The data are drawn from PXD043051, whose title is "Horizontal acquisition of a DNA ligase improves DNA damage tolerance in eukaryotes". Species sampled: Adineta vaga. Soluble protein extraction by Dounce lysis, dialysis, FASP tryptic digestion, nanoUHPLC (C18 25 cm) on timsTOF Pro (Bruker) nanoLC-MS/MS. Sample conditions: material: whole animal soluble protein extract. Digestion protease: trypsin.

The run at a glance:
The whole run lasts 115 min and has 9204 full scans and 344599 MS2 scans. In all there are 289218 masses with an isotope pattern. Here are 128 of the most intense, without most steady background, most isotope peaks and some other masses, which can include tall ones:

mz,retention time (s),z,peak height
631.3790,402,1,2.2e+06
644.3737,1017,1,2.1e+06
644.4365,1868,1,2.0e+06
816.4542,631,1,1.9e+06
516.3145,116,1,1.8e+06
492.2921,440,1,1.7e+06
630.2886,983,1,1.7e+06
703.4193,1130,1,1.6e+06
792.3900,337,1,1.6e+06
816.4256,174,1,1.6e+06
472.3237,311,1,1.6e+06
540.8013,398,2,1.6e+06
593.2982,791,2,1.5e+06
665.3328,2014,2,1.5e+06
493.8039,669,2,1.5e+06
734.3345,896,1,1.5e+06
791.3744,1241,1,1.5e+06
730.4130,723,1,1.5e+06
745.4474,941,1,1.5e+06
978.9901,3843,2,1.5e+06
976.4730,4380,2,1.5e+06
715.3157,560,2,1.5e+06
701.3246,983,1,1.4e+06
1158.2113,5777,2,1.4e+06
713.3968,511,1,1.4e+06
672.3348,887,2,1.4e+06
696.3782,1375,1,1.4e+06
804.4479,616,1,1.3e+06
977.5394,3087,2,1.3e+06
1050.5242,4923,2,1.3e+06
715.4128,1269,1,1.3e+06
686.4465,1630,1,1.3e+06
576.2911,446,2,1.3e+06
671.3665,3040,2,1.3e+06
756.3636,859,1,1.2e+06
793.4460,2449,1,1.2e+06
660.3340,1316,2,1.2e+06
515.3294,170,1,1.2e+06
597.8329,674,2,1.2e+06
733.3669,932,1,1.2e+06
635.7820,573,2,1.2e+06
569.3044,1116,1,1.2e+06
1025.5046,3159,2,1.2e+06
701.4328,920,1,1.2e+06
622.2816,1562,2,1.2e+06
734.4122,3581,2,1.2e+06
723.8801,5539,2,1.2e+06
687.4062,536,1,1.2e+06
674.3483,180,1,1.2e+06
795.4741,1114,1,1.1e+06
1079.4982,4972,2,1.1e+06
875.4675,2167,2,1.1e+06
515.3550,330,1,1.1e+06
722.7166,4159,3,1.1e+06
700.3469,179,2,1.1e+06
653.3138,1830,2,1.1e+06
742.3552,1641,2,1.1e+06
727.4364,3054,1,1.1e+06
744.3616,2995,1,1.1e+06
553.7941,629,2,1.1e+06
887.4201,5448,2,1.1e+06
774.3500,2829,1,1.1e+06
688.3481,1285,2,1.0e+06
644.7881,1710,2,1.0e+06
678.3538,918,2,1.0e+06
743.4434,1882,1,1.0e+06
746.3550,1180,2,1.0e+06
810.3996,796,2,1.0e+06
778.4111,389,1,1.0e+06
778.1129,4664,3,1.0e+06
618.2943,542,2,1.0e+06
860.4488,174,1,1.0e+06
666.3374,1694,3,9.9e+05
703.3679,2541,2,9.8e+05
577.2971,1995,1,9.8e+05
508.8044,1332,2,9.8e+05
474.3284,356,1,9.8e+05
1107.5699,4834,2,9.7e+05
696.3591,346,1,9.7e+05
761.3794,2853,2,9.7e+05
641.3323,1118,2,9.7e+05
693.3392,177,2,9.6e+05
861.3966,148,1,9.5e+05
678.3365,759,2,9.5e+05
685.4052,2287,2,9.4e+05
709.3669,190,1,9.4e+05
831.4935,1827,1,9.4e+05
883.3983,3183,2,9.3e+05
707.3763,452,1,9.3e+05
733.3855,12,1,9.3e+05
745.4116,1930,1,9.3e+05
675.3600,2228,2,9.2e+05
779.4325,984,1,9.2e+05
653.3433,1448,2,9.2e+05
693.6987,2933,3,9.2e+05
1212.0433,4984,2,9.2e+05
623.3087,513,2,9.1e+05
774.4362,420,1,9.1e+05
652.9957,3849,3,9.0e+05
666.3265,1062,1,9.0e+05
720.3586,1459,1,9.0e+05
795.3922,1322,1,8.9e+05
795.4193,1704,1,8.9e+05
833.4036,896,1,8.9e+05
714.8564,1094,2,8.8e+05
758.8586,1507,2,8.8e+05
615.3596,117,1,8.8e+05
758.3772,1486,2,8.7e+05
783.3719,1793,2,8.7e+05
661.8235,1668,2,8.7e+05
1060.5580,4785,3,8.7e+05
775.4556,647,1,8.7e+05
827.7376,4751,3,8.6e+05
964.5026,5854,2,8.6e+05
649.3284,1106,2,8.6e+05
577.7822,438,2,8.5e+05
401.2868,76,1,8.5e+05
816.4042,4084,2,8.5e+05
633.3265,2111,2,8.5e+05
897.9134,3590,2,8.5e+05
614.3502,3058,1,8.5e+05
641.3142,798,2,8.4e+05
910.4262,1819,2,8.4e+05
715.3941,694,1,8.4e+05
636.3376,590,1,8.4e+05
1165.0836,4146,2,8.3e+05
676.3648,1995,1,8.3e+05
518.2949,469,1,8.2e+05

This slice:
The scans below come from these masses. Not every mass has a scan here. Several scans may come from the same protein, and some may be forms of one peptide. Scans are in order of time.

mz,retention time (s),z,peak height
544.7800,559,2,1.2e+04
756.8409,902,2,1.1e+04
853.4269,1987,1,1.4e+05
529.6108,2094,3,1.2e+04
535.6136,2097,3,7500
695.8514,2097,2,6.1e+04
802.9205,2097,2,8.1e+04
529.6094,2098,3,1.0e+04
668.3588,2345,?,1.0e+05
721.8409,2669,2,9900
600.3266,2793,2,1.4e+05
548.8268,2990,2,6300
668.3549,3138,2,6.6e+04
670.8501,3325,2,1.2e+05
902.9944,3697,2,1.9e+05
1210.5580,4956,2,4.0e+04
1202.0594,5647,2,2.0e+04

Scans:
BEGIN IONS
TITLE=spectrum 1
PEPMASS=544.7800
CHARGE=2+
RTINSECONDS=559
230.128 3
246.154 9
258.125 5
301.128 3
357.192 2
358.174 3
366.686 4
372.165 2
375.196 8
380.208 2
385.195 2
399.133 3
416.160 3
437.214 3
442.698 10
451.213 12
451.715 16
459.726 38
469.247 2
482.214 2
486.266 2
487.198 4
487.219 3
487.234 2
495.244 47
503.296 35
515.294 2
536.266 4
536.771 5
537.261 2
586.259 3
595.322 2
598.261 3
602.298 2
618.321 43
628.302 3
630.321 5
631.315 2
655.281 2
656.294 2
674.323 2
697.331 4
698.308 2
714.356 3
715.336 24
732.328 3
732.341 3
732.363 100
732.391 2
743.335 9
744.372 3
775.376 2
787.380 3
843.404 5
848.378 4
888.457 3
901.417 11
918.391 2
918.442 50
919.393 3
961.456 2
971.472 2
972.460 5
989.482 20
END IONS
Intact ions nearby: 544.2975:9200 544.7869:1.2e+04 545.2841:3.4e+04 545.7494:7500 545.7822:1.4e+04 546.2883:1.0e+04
Peptide matches: {"VAWNDKEAR": "99%"}
Protein: propionyl-CoA carboxylase (JYZ213_LOCUS39092, A0A815MG76, Adineta steineri)
What each peak is: 246.154 [y2]; 375.196 [y3]; 503.296 [y4]; 618.321 [y5]; 732.363 [y6]; 366.686 [y6²⁺]; 918.442 [y7]; 459.726 [y7²⁺]; 989.482 [y8]; 495.244 [y8²⁺]; 357.192 [b3]; 586.259 [b5]; 714.356 [b6]; 843.404 [b7]; 358.174 [y3-NH3]; 486.266 [y4-NH3]; 715.336 [y6-NH3]; 901.417 [y7-NH3]; 451.213 [y7-NH3²⁺]; 971.472 [y8-H2O]; 972.460 [y8-NH3]; 697.331 [b6-NH3]; 536.266 [parent-NH3²⁺]; 230.128 [internal AW-CO]; 258.125 [internal AW]; 301.128 [internal WN]; 372.165 [internal AWN]; 416.160 [internal WND]; 487.219 [internal NDKE]; 536.771 [parent-NH3²⁺+i]

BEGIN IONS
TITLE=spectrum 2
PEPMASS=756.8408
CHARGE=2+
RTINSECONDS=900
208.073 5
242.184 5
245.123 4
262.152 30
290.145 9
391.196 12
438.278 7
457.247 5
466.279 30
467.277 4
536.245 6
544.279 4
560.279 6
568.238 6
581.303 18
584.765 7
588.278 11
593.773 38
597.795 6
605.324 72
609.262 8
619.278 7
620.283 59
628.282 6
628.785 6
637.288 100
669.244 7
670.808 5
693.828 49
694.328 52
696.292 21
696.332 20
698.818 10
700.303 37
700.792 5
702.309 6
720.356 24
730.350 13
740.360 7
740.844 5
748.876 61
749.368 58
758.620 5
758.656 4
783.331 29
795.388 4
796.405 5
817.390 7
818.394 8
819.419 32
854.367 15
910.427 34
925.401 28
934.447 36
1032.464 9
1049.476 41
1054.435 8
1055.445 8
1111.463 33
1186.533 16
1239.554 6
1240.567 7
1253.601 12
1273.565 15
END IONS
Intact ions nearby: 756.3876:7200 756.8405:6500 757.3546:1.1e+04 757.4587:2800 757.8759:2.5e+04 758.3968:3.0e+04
Peptide matches: {"LC[Carbamidomethyl]KGEAASSFGDDR": "99%"}
Protein: propionyl-CoA carboxylase (JYZ213_LOCUS39092, A0A815MG76, Adineta steineri)
What each peak is: 290.145 [y2]; 609.262 [y5]; 696.292 [y6]; 783.331 [y7]; 854.367 [y8]; 925.401 [y9]; 1054.435 [y10]; 1111.463 [y11]; 1239.554 [y12]; 620.283 [y12²⁺]; 700.303 [y13²⁺]; 588.278 [b5]; 730.350 [b7]; 817.390 [b8]; 1055.445 [y10+i]; 1240.567 [y12+i]

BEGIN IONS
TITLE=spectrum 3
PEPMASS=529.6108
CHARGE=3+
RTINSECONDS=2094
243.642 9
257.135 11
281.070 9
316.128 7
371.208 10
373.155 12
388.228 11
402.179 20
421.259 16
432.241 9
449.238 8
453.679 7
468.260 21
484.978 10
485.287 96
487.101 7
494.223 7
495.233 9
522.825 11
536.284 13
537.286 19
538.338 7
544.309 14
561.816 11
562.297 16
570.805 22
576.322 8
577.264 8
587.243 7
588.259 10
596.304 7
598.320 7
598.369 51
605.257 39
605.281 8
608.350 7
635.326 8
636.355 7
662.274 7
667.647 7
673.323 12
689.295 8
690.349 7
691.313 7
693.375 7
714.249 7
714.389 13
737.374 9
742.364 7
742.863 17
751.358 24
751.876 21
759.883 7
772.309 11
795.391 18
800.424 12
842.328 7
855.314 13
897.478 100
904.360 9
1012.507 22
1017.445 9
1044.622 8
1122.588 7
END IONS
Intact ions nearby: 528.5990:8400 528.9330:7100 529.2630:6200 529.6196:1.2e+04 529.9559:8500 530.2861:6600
Peptide matches: {"LT[Dehydrated]SYKDPSDIPNVR": "50%", "LTS[Dehydrated]YKDPSDIPNVR": "35%"}
Protein: propionyl-CoA carboxylase (JYZ213_LOCUS39092, A0A815MG76, Adineta steineri)
What each peak is (first sequence): 388.228 [y3]; 485.287 [y4]; 598.369 [y5]; 800.424 [y7]; 897.478 [y8]; 449.238 [y8²⁺]; 1012.507 [y9]; 570.805 [y10²⁺]; 737.374 [y13²⁺]; 690.349 [b6]; 495.233 [b9²⁺]; 371.208 [y3-NH3]; 468.260 [y4-NH3]; 1122.588 [y10-H2O]; 562.297 [y10-NH3²⁺]; 673.323 [b6-NH3]; 494.223 [internal SYKD]

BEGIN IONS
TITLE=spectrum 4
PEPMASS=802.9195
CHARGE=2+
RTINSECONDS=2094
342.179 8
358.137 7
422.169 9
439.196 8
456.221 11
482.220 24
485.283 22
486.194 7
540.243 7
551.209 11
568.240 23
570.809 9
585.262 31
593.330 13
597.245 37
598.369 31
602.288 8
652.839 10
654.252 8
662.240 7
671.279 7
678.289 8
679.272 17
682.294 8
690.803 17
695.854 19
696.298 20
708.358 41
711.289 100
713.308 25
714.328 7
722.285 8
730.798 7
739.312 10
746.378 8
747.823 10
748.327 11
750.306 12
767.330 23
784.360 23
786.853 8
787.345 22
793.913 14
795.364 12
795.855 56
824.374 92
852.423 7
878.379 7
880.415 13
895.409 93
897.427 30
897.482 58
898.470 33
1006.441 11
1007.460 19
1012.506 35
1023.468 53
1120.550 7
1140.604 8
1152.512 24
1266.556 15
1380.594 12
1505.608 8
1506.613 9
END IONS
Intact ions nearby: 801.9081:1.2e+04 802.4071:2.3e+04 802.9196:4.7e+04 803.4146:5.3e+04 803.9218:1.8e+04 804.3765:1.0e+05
Peptide matches: {"LTSYKDPSDIPNVR": "99%"}
Protein: propionyl-CoA carboxylase (JYZ213_LOCUS39092, A0A815MG76, Adineta steineri)
What each peak is: 485.283 [y4]; 598.369 [y5]; 897.482 [y8]; 1012.506 [y9]; 1140.604 [y10]; 570.809 [y10²⁺]; 695.854 [y12²⁺]; 746.378 [y13²⁺]; 593.330 [b5]; 708.358 [b6]; 1120.550 [b10]; 793.913 [parent-H2O²⁺]

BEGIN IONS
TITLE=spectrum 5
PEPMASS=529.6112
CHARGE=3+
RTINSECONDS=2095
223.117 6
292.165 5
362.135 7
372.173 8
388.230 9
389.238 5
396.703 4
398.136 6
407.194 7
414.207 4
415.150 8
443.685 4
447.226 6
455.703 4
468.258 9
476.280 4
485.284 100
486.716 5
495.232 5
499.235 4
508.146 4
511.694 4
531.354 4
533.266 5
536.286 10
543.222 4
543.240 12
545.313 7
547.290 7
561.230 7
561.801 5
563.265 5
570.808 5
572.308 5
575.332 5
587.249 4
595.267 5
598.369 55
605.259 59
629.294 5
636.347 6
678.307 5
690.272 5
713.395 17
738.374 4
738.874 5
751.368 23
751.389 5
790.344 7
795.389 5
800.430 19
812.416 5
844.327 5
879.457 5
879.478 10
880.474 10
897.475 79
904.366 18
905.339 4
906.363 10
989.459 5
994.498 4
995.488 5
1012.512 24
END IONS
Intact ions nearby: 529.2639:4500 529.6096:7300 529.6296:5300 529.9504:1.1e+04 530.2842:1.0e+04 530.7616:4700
Peptide matches: not identified

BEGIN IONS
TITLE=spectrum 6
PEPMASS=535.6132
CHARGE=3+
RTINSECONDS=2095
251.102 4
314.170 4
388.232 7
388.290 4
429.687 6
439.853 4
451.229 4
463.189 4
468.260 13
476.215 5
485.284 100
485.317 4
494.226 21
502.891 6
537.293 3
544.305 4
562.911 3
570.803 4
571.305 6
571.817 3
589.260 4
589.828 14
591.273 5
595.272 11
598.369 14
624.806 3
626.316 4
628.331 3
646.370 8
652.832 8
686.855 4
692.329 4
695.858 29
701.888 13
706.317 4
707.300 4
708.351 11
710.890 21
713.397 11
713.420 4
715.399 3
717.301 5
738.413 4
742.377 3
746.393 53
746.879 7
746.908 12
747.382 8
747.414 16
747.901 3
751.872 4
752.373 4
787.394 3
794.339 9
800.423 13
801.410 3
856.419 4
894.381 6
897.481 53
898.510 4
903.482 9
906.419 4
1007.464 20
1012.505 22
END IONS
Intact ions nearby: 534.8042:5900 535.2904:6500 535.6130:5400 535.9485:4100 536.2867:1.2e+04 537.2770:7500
Same neutral mass as scan 4, in a different charge state and at about the same time. Shared peaks include scan 4's b6, y4, y5, y8, y9, y10²⁺ and y12²⁺.
Peptide matches: {"LTSYKDPSDIPNVR": "99%"}
Protein: propionyl-CoA carboxylase (JYZ213_LOCUS39092, A0A815MG76, Adineta steineri)
What each peak is: 388.232 [y3]; 485.284 [y4]; 598.369 [y5]; 713.397 [y6]; 800.423 [y7]; 897.481 [y8]; 1012.505 [y9]; 570.803 [y10²⁺]; 695.858 [y12²⁺]; 708.351 [b6]; 1007.464 [b9]; 468.260 [y4-NH3]; 686.855 [y12-H2O²⁺]; 787.394 [b7-H2O]; 251.102 [internal SY]; 494.226 [internal SYKD]

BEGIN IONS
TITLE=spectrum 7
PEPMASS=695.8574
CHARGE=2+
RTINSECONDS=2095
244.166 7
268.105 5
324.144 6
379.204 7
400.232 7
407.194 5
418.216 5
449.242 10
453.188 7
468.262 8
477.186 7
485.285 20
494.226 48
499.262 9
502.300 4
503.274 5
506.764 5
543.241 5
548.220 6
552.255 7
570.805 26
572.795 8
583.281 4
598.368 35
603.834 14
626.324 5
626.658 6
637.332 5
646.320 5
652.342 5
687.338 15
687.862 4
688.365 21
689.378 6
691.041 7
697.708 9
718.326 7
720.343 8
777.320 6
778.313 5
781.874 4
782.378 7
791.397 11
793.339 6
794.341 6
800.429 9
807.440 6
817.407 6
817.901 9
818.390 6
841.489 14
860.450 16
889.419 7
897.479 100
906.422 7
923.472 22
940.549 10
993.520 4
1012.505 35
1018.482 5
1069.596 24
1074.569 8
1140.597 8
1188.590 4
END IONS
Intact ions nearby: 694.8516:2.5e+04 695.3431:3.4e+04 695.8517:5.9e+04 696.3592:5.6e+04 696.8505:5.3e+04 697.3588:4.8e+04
Relative to scan 6, the neutral mass is about 214.12 Da lighter. The peaks in common include scan 6's y4, y5, y7, y8, y9 and y10²⁺. Moved by the same mass: that scan's b6 to 494.226 (b4 here), b9 to 793.339 (b7 here).
Peptide matches: {"SYKDPSDIPNVR": "99%"}
Protein: propionyl-CoA carboxylase (JYZ213_LOCUS39092, A0A815MG76, Adineta steineri)
What each peak is: 485.285 [y4]; 598.368 [y5]; 800.429 [y7]; 897.479 [y8]; 449.242 [y8²⁺]; 1012.505 [y9]; 506.764 [y9²⁺]; 1140.597 [y10]; 570.805 [y10²⁺]; 652.342 [y11²⁺]; 379.204 [b3]; 494.226 [b4]; 793.339 [b7]; 906.422 [b8]; 468.262 [y4-NH3]; 687.338 [parent-NH3²⁺]; 407.194 [internal YKD]

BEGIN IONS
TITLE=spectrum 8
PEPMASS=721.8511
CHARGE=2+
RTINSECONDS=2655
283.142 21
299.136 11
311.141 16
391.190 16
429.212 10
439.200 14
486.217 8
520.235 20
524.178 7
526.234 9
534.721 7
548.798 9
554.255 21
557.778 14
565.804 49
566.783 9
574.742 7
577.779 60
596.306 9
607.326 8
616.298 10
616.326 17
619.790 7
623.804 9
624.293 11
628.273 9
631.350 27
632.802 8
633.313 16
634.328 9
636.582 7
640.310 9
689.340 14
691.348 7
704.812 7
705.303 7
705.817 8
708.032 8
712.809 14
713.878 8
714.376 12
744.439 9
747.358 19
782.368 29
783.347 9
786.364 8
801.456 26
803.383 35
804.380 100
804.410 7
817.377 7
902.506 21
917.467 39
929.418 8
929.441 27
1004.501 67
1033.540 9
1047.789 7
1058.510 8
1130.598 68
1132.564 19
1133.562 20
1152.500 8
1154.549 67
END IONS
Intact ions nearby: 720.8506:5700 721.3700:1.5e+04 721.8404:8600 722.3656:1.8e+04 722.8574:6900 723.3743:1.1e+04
Peptide matches: {"FYQSLGNIETDR": "99%"}
Protein: FAD-binding FR-type domain-containing protein (XAT740_LOCUS52679, A0A816DKL2, Adineta ricciae)
What each peak is: 391.190 [y3]; 520.235 [y4]; 633.313 [y5]; 747.358 [y6]; 804.380 [y7]; 917.467 [y8]; 1004.501 [y9]; 1132.564 [y10]; 566.783 [y10²⁺]; 311.141 [b2]; 439.200 [b3]; 526.234 [b4]; 616.298 [y5-NH3]; 786.364 [y7-H2O]; 557.778 [y10-H2O²⁺]; 283.142 [a2]; 1133.562 [y10+i]

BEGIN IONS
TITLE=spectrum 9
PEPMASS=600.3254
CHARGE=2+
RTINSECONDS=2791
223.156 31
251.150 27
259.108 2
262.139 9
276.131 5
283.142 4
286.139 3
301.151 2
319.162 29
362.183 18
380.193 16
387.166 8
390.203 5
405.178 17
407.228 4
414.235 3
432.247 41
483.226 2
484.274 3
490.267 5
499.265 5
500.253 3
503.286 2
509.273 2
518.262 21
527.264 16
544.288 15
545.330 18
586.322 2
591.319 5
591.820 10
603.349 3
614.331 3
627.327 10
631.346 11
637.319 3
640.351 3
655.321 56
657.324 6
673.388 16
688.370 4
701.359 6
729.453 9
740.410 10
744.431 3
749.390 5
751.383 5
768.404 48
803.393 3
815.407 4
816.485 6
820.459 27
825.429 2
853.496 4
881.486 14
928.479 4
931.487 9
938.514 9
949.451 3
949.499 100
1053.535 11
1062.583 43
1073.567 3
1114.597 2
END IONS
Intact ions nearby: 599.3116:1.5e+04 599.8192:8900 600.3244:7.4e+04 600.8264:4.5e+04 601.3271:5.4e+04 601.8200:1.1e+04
Peptide matches: {"HIEFQILGDK": "99%"}
Protein: propionyl-CoA carboxylase (JYZ213_LOCUS39092, A0A815MG76, Adineta steineri)
What each peak is: 262.139 [y2]; 319.162 [y3]; 432.247 [y4]; 545.330 [y5]; 673.388 [y6]; 820.459 [y7]; 949.499 [y8]; 1062.583 [y9]; 251.150 [b2]; 380.193 [b3]; 527.264 [b4]; 655.321 [b5]; 768.404 [b6]; 881.486 [b7]; 938.514 [b8]; 1053.535 [b9]; 301.151 [y3-H2O]; 414.235 [y4-H2O]; 931.487 [y8-H2O]; 362.183 [b3-H2O]; 751.383 [b6-NH3]; 518.262 [b9-H2O²⁺]; 223.156 [a2]; 499.265 [a4]; 627.327 [a5]; 740.410 [a6]; 853.496 [a7]; 591.319 [parent-H2O²⁺]; 286.139 [internal LGD]; 387.166 [internal EFQ-H2O]; 390.203 [internal IEF]; 405.178 [internal EFQ]

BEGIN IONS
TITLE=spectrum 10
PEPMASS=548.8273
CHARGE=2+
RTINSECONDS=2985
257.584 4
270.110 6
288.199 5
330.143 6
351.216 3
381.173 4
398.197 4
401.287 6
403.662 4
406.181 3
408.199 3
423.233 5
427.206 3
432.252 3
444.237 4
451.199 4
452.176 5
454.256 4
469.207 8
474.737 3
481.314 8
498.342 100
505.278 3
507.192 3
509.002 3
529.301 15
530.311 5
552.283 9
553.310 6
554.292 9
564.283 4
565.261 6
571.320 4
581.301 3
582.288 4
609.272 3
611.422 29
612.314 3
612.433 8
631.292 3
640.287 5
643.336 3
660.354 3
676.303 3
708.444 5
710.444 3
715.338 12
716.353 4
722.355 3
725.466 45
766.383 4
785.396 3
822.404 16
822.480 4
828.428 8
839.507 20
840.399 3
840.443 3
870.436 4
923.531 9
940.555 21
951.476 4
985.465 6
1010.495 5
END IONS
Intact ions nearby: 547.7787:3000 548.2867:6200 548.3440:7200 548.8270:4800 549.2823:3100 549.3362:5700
Peptide matches: {"GVTNNIPLLR": "99%"}
Protein: propionyl-CoA carboxylase (JYZ213_LOCUS39092, A0A815MG76, Adineta steineri)
What each peak is: 288.199 [y2]; 401.287 [y3]; 498.342 [y4]; 611.422 [y5]; 725.466 [y6]; 839.507 [y7]; 940.555 [y8]; 481.314 [y4-NH3]; 708.444 [y6-NH3]; 822.480 [y7-NH3]; 923.531 [y8-NH3]; 469.207 [b5-NH3]; 581.301 [b6-H2O]; 582.288 [b6-NH3]; 330.143 [internal TNN]

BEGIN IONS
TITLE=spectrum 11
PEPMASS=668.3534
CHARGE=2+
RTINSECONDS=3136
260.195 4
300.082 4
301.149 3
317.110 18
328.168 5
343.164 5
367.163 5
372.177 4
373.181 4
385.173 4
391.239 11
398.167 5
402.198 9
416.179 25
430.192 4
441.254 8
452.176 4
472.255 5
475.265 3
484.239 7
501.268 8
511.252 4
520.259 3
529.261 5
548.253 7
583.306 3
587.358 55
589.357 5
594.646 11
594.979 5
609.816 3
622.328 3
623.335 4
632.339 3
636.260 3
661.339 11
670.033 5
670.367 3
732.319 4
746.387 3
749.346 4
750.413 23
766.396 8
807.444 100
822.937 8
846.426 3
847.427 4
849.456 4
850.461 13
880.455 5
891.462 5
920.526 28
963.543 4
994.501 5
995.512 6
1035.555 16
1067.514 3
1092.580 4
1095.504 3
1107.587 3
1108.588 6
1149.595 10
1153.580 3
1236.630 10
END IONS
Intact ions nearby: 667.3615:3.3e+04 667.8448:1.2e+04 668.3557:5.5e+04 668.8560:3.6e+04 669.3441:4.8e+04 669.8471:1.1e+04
Peptide matches: {"VSNDIGYPVMIK": "99%"}
Protein: propionyl-CoA carboxylase (JYZ213_LOCUS39092, A0A815MG76, Adineta steineri)
What each peak is: 260.195 [y2]; 391.239 [y3]; 587.358 [y5]; 807.444 [y7]; 920.526 [y8]; 1035.555 [y9]; 1149.595 [y10]; 1236.630 [y11]; 301.149 [b3]; 416.179 [b4]; 529.261 [b5]; 749.346 [b7]; 609.816 [y11-H2O²⁺]; 398.167 [b4-H2O]; 511.252 [b5-H2O]; 732.319 [b7-NH3]; 501.268 [a5]; 317.110 [internal SND]; 328.168 [internal PVM]; 430.192 [internal SNDI]; 441.254 [internal PVMI]

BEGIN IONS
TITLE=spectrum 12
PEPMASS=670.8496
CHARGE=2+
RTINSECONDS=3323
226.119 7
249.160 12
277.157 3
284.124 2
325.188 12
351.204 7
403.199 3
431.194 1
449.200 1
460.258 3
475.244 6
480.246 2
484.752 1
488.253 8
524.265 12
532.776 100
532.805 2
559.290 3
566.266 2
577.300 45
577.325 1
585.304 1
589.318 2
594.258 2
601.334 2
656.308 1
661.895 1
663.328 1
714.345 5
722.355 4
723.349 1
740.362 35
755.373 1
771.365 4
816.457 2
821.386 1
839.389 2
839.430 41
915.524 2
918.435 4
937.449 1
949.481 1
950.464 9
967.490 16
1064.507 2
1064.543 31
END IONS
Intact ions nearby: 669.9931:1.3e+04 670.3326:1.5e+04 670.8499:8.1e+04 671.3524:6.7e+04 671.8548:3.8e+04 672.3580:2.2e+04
Peptide matches: {"YLPQVYPEGFK": "99%"}
Protein: propionyl-CoA carboxylase (JYZ213_LOCUS39092, A0A815MG76, Adineta steineri)
What each peak is: 351.204 [y3]; 480.246 [y4]; 577.300 [y5]; 740.362 [y6]; 839.430 [y7]; 967.490 [y8]; 1064.543 [y9]; 532.776 [y9²⁺]; 589.318 [y10²⁺]; 277.157 [b2]; 601.334 [b5]; 559.290 [y5-H2O]; 722.355 [y6-H2O]; 949.481 [y8-H2O]; 950.464 [y8-NH3]; 475.244 [y8-H2O²⁺]; 524.265 [y9-NH3²⁺]; 249.160 [a2]; 226.119 [internal PQ]; 284.124 [internal PEG]; 325.188 [internal PQV]; 431.194 [internal PEGF]; 488.253 [internal PQVY]; 585.304 [internal PQVYP]; 714.345 [internal PQVYPE]

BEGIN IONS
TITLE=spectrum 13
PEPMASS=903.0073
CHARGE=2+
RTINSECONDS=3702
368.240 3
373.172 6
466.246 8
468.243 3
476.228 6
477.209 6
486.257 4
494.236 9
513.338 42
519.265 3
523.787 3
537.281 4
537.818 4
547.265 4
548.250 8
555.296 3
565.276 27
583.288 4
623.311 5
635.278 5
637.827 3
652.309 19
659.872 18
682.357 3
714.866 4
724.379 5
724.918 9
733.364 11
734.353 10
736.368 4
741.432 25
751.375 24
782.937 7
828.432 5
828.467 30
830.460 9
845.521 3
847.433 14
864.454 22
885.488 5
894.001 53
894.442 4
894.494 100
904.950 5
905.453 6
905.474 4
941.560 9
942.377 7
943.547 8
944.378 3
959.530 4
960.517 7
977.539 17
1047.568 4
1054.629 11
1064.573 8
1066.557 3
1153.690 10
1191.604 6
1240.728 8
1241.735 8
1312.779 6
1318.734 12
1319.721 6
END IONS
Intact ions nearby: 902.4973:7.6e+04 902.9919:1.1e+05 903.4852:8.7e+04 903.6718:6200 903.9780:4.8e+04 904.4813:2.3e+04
Peptide matches: {"QIDLASVLISPMPGIVK plus an aluminium ion in place of three protons (+23.958 Da), site not determined": "30%"}
Protein: propionyl-CoA carboxylase (JYZ213_LOCUS39092, A0A815MG76, Adineta steineri), if the peptide is right
What each peak is: 513.338 [y5]; 741.432 [y7]; 828.467 [y8]; 941.560 [y9]; 1054.629 [y10]; 1153.690 [y11]; 1240.728 [y12]; 864.454 [b8]; 977.539 [b9]; 1064.573 [b10]; 830.460 [y16-NH3²⁺]; 959.530 [b9-H2O]; 960.517 [b9-NH3]; 894.001 [parent-H2O²⁺]; 894.494 [parent-NH3²⁺]; 1241.735 [y12+i]

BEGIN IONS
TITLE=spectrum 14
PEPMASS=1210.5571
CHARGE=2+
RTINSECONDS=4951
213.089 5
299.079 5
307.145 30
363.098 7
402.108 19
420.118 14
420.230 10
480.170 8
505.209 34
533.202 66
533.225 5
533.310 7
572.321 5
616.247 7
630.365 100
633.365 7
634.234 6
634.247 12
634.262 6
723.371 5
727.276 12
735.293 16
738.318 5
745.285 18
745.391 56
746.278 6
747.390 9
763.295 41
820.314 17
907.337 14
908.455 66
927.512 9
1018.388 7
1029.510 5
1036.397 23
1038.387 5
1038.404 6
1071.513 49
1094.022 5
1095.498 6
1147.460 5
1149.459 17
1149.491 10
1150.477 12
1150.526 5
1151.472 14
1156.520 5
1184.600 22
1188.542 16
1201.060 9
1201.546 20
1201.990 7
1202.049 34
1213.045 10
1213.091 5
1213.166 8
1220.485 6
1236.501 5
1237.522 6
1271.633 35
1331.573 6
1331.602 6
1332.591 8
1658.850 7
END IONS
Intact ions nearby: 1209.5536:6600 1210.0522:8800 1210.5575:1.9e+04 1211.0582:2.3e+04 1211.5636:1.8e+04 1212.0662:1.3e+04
Peptide matches: {"C[Carbamidomethyl]DSGITEGSEISLYYDPLIC[Carbamidomethyl]K": "99%"}
Protein: propionyl-CoA carboxylase (JYZ213_LOCUS39092, A0A815MG76, Adineta steineri)
What each peak is: 307.145 [y2]; 420.230 [y3]; 533.310 [y4]; 630.365 [y5]; 745.391 [y6]; 908.455 [y7]; 1071.513 [y8]; 1184.600 [y9]; 1271.633 [y10]; 1029.510 [y18²⁺]; 363.098 [b3]; 420.118 [b4]; 533.202 [b5]; 634.247 [b6]; 763.295 [b7]; 820.314 [b8]; 907.337 [b9]; 1036.397 [b10]; 1149.459 [b11]; 1236.501 [b12]; 402.108 [b4-H2O]; 616.247 [b6-H2O]; 745.285 [b7-H2O]; 1018.388 [b10-H2O]; 1331.573 [b13-H2O]; 505.209 [a5]; 735.293 [a7]; 1201.546 [parent-H2O²⁺]; 1202.049 [parent-NH3²⁺]; 213.089 [internal DP]

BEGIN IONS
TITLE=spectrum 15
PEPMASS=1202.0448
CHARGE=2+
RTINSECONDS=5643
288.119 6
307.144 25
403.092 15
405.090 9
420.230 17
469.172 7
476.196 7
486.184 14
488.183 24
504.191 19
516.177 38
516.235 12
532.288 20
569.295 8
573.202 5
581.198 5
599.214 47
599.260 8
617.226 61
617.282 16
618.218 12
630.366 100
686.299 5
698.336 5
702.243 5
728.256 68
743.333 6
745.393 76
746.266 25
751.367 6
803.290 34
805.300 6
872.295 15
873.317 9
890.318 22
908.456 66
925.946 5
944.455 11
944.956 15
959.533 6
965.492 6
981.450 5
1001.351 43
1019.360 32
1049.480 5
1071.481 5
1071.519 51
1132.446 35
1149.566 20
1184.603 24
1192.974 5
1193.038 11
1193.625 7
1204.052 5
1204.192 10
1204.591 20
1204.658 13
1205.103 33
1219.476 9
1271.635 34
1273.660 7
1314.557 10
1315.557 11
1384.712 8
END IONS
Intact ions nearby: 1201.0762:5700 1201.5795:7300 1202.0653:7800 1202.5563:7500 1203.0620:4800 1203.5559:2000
Compared with scan 14, the neutral mass is about 17.02 Da lighter. Shared peaks include scan 14's y2, y3, y5, y6, y7, y8, y9 and y10. Moved by the same mass: that scan's b4 to 403.092, b5 to 516.177, b6 to 617.226, b7 to 746.266, b8 to 803.290.
Peptide matches: {"C[Pyro-carbamidomethyl]DSGITEGSEISLYYDPLIC[Carbamidomethyl]K": "70%"}
Protein: propionyl-CoA carboxylase (JYZ213_LOCUS39092, A0A815MG76, Adineta steineri), if the peptide is right
What each peak is: 307.144 [y2]; 420.230 [y3]; 630.366 [y5]; 745.393 [y6]; 908.456 [y7]; 1071.519 [y8]; 1184.603 [y9]; 1271.635 [y10]; 1384.712 [y11]; 944.455 [y16²⁺]; 403.092 [b4]; 516.177 [b5]; 617.226 [b6]; 746.266 [b7]; 803.290 [b8]; 890.318 [b9]; 1019.360 [b10]; 1132.446 [b11]; 1219.476 [b12]; 599.214 [b6-H2O]; 728.256 [b7-H2O]; 1001.351 [b10-H2O]; 1314.557 [b13-H2O]; 488.183 [a5]; 1193.038 [parent-H2O²⁺]; 288.119 [internal TEG]; 944.956 [y16²⁺+i]; 1315.557 [b13-H2O+i]

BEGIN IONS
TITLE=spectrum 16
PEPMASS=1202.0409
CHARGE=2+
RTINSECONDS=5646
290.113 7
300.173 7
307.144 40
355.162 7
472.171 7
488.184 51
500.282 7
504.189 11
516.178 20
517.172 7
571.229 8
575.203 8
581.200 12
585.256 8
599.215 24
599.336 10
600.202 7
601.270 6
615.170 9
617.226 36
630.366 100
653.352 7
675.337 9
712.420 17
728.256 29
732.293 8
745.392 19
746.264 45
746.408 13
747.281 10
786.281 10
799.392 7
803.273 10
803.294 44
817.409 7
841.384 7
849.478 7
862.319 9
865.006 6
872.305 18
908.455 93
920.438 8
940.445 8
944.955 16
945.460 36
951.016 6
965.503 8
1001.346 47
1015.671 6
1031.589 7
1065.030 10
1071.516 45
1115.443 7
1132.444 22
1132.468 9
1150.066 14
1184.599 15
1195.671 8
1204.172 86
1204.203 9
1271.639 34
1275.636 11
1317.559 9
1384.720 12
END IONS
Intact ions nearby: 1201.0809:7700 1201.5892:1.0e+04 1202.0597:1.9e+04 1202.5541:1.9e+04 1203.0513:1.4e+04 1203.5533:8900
Relative to scan 14, the neutral mass is about 17.03 Da lighter. The peaks in common include scan 14's y2, y5, y6, y7, y8, y9 and y10. Shifted by that mass: scan 14's b5 to 516.178, b6 to 617.226, b7 to 746.264, b8 to 803.294, b11 to 1132.444.
Peptide matches: {"C[Pyro-carbamidomethyl]DSGITEGSEISLYYDPLIC[Carbamidomethyl]K": "70%"}
Protein: propionyl-CoA carboxylase (JYZ213_LOCUS39092, A0A815MG76, Adineta steineri), if the peptide is right
What each peak is: 307.144 [y2]; 630.366 [y5]; 745.392 [y6]; 908.455 [y7]; 1071.516 [y8]; 1184.599 [y9]; 1271.639 [y10]; 1384.720 [y11]; 516.178 [b5]; 617.226 [b6]; 746.264 [b7]; 803.294 [b8]; 1132.444 [b11]; 290.113 [y2-NH3]; 599.215 [b6-H2O]; 728.256 [b7-H2O]; 872.305 [b9-H2O]; 1001.346 [b10-H2O]; 488.184 [a5]

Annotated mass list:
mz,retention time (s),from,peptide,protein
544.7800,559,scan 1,VAWNDKEAR,propionyl-CoA carboxylase (A0A815MG76)
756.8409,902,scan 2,LC[Carbamidomethyl]KGEAASSFGDDR,propionyl-CoA carboxylase (A0A815MG76)
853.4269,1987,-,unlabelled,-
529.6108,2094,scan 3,LT[Dehydrated]SYKDPSDIPNVR (site uncertain),propionyl-CoA carboxylase (A0A815MG76)
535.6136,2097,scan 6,LTSYKDPSDIPNVR,propionyl-CoA carboxylase (A0A815MG76)
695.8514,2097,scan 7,SYKDPSDIPNVR,propionyl-CoA carboxylase (A0A815MG76)
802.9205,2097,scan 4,LTSYKDPSDIPNVR,propionyl-CoA carboxylase (A0A815MG76)
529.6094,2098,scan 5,unlabelled,-
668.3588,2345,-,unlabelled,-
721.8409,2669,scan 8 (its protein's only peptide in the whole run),FYQSLGNIETDR,FAD-binding FR-type domain-containing protein (A0A816DKL2) (rests on one peptide)
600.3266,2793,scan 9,HIEFQILGDK,propionyl-CoA carboxylase (A0A815MG76)
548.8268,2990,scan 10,GVTNNIPLLR,propionyl-CoA carboxylase (A0A815MG76)
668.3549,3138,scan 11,VSNDIGYPVMIK,propionyl-CoA carboxylase (A0A815MG76)
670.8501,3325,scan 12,YLPQVYPEGFK,propionyl-CoA carboxylase (A0A815MG76)
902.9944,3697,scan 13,QIDLASVLISPMPGIVK with an aluminium ion in place of three protons (+23.958 Da); the site is not settled (only a guess),"propionyl-CoA carboxylase (A0A815MG76), if the peptide is right"
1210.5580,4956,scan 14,C[Carbamidomethyl]DSGITEGSEISLYYDPLIC[Carbamidomethyl]K,propionyl-CoA carboxylase (A0A815MG76)
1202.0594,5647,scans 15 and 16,C[Pyro-carbamidomethyl]DSGITEGSEISLYYDPLIC[Carbamidomethyl]K (uncertain),"propionyl-CoA carboxylase (A0A815MG76), if the peptide is right"

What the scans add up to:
- Scans 1, 2, 3, 4, 6, 7, 9, 10, 11, 12 and 14: 9 peptides of propionyl-CoA carboxylase (JYZ213_LOCUS39092, A0A815MG76, Adineta steineri). These scans cover residues 203-214, 226-234, 239-252, 264-273, 445-479, 505-514 and 531-541 of its 758 residues. Scans 13, 15 and 16 may belong here too.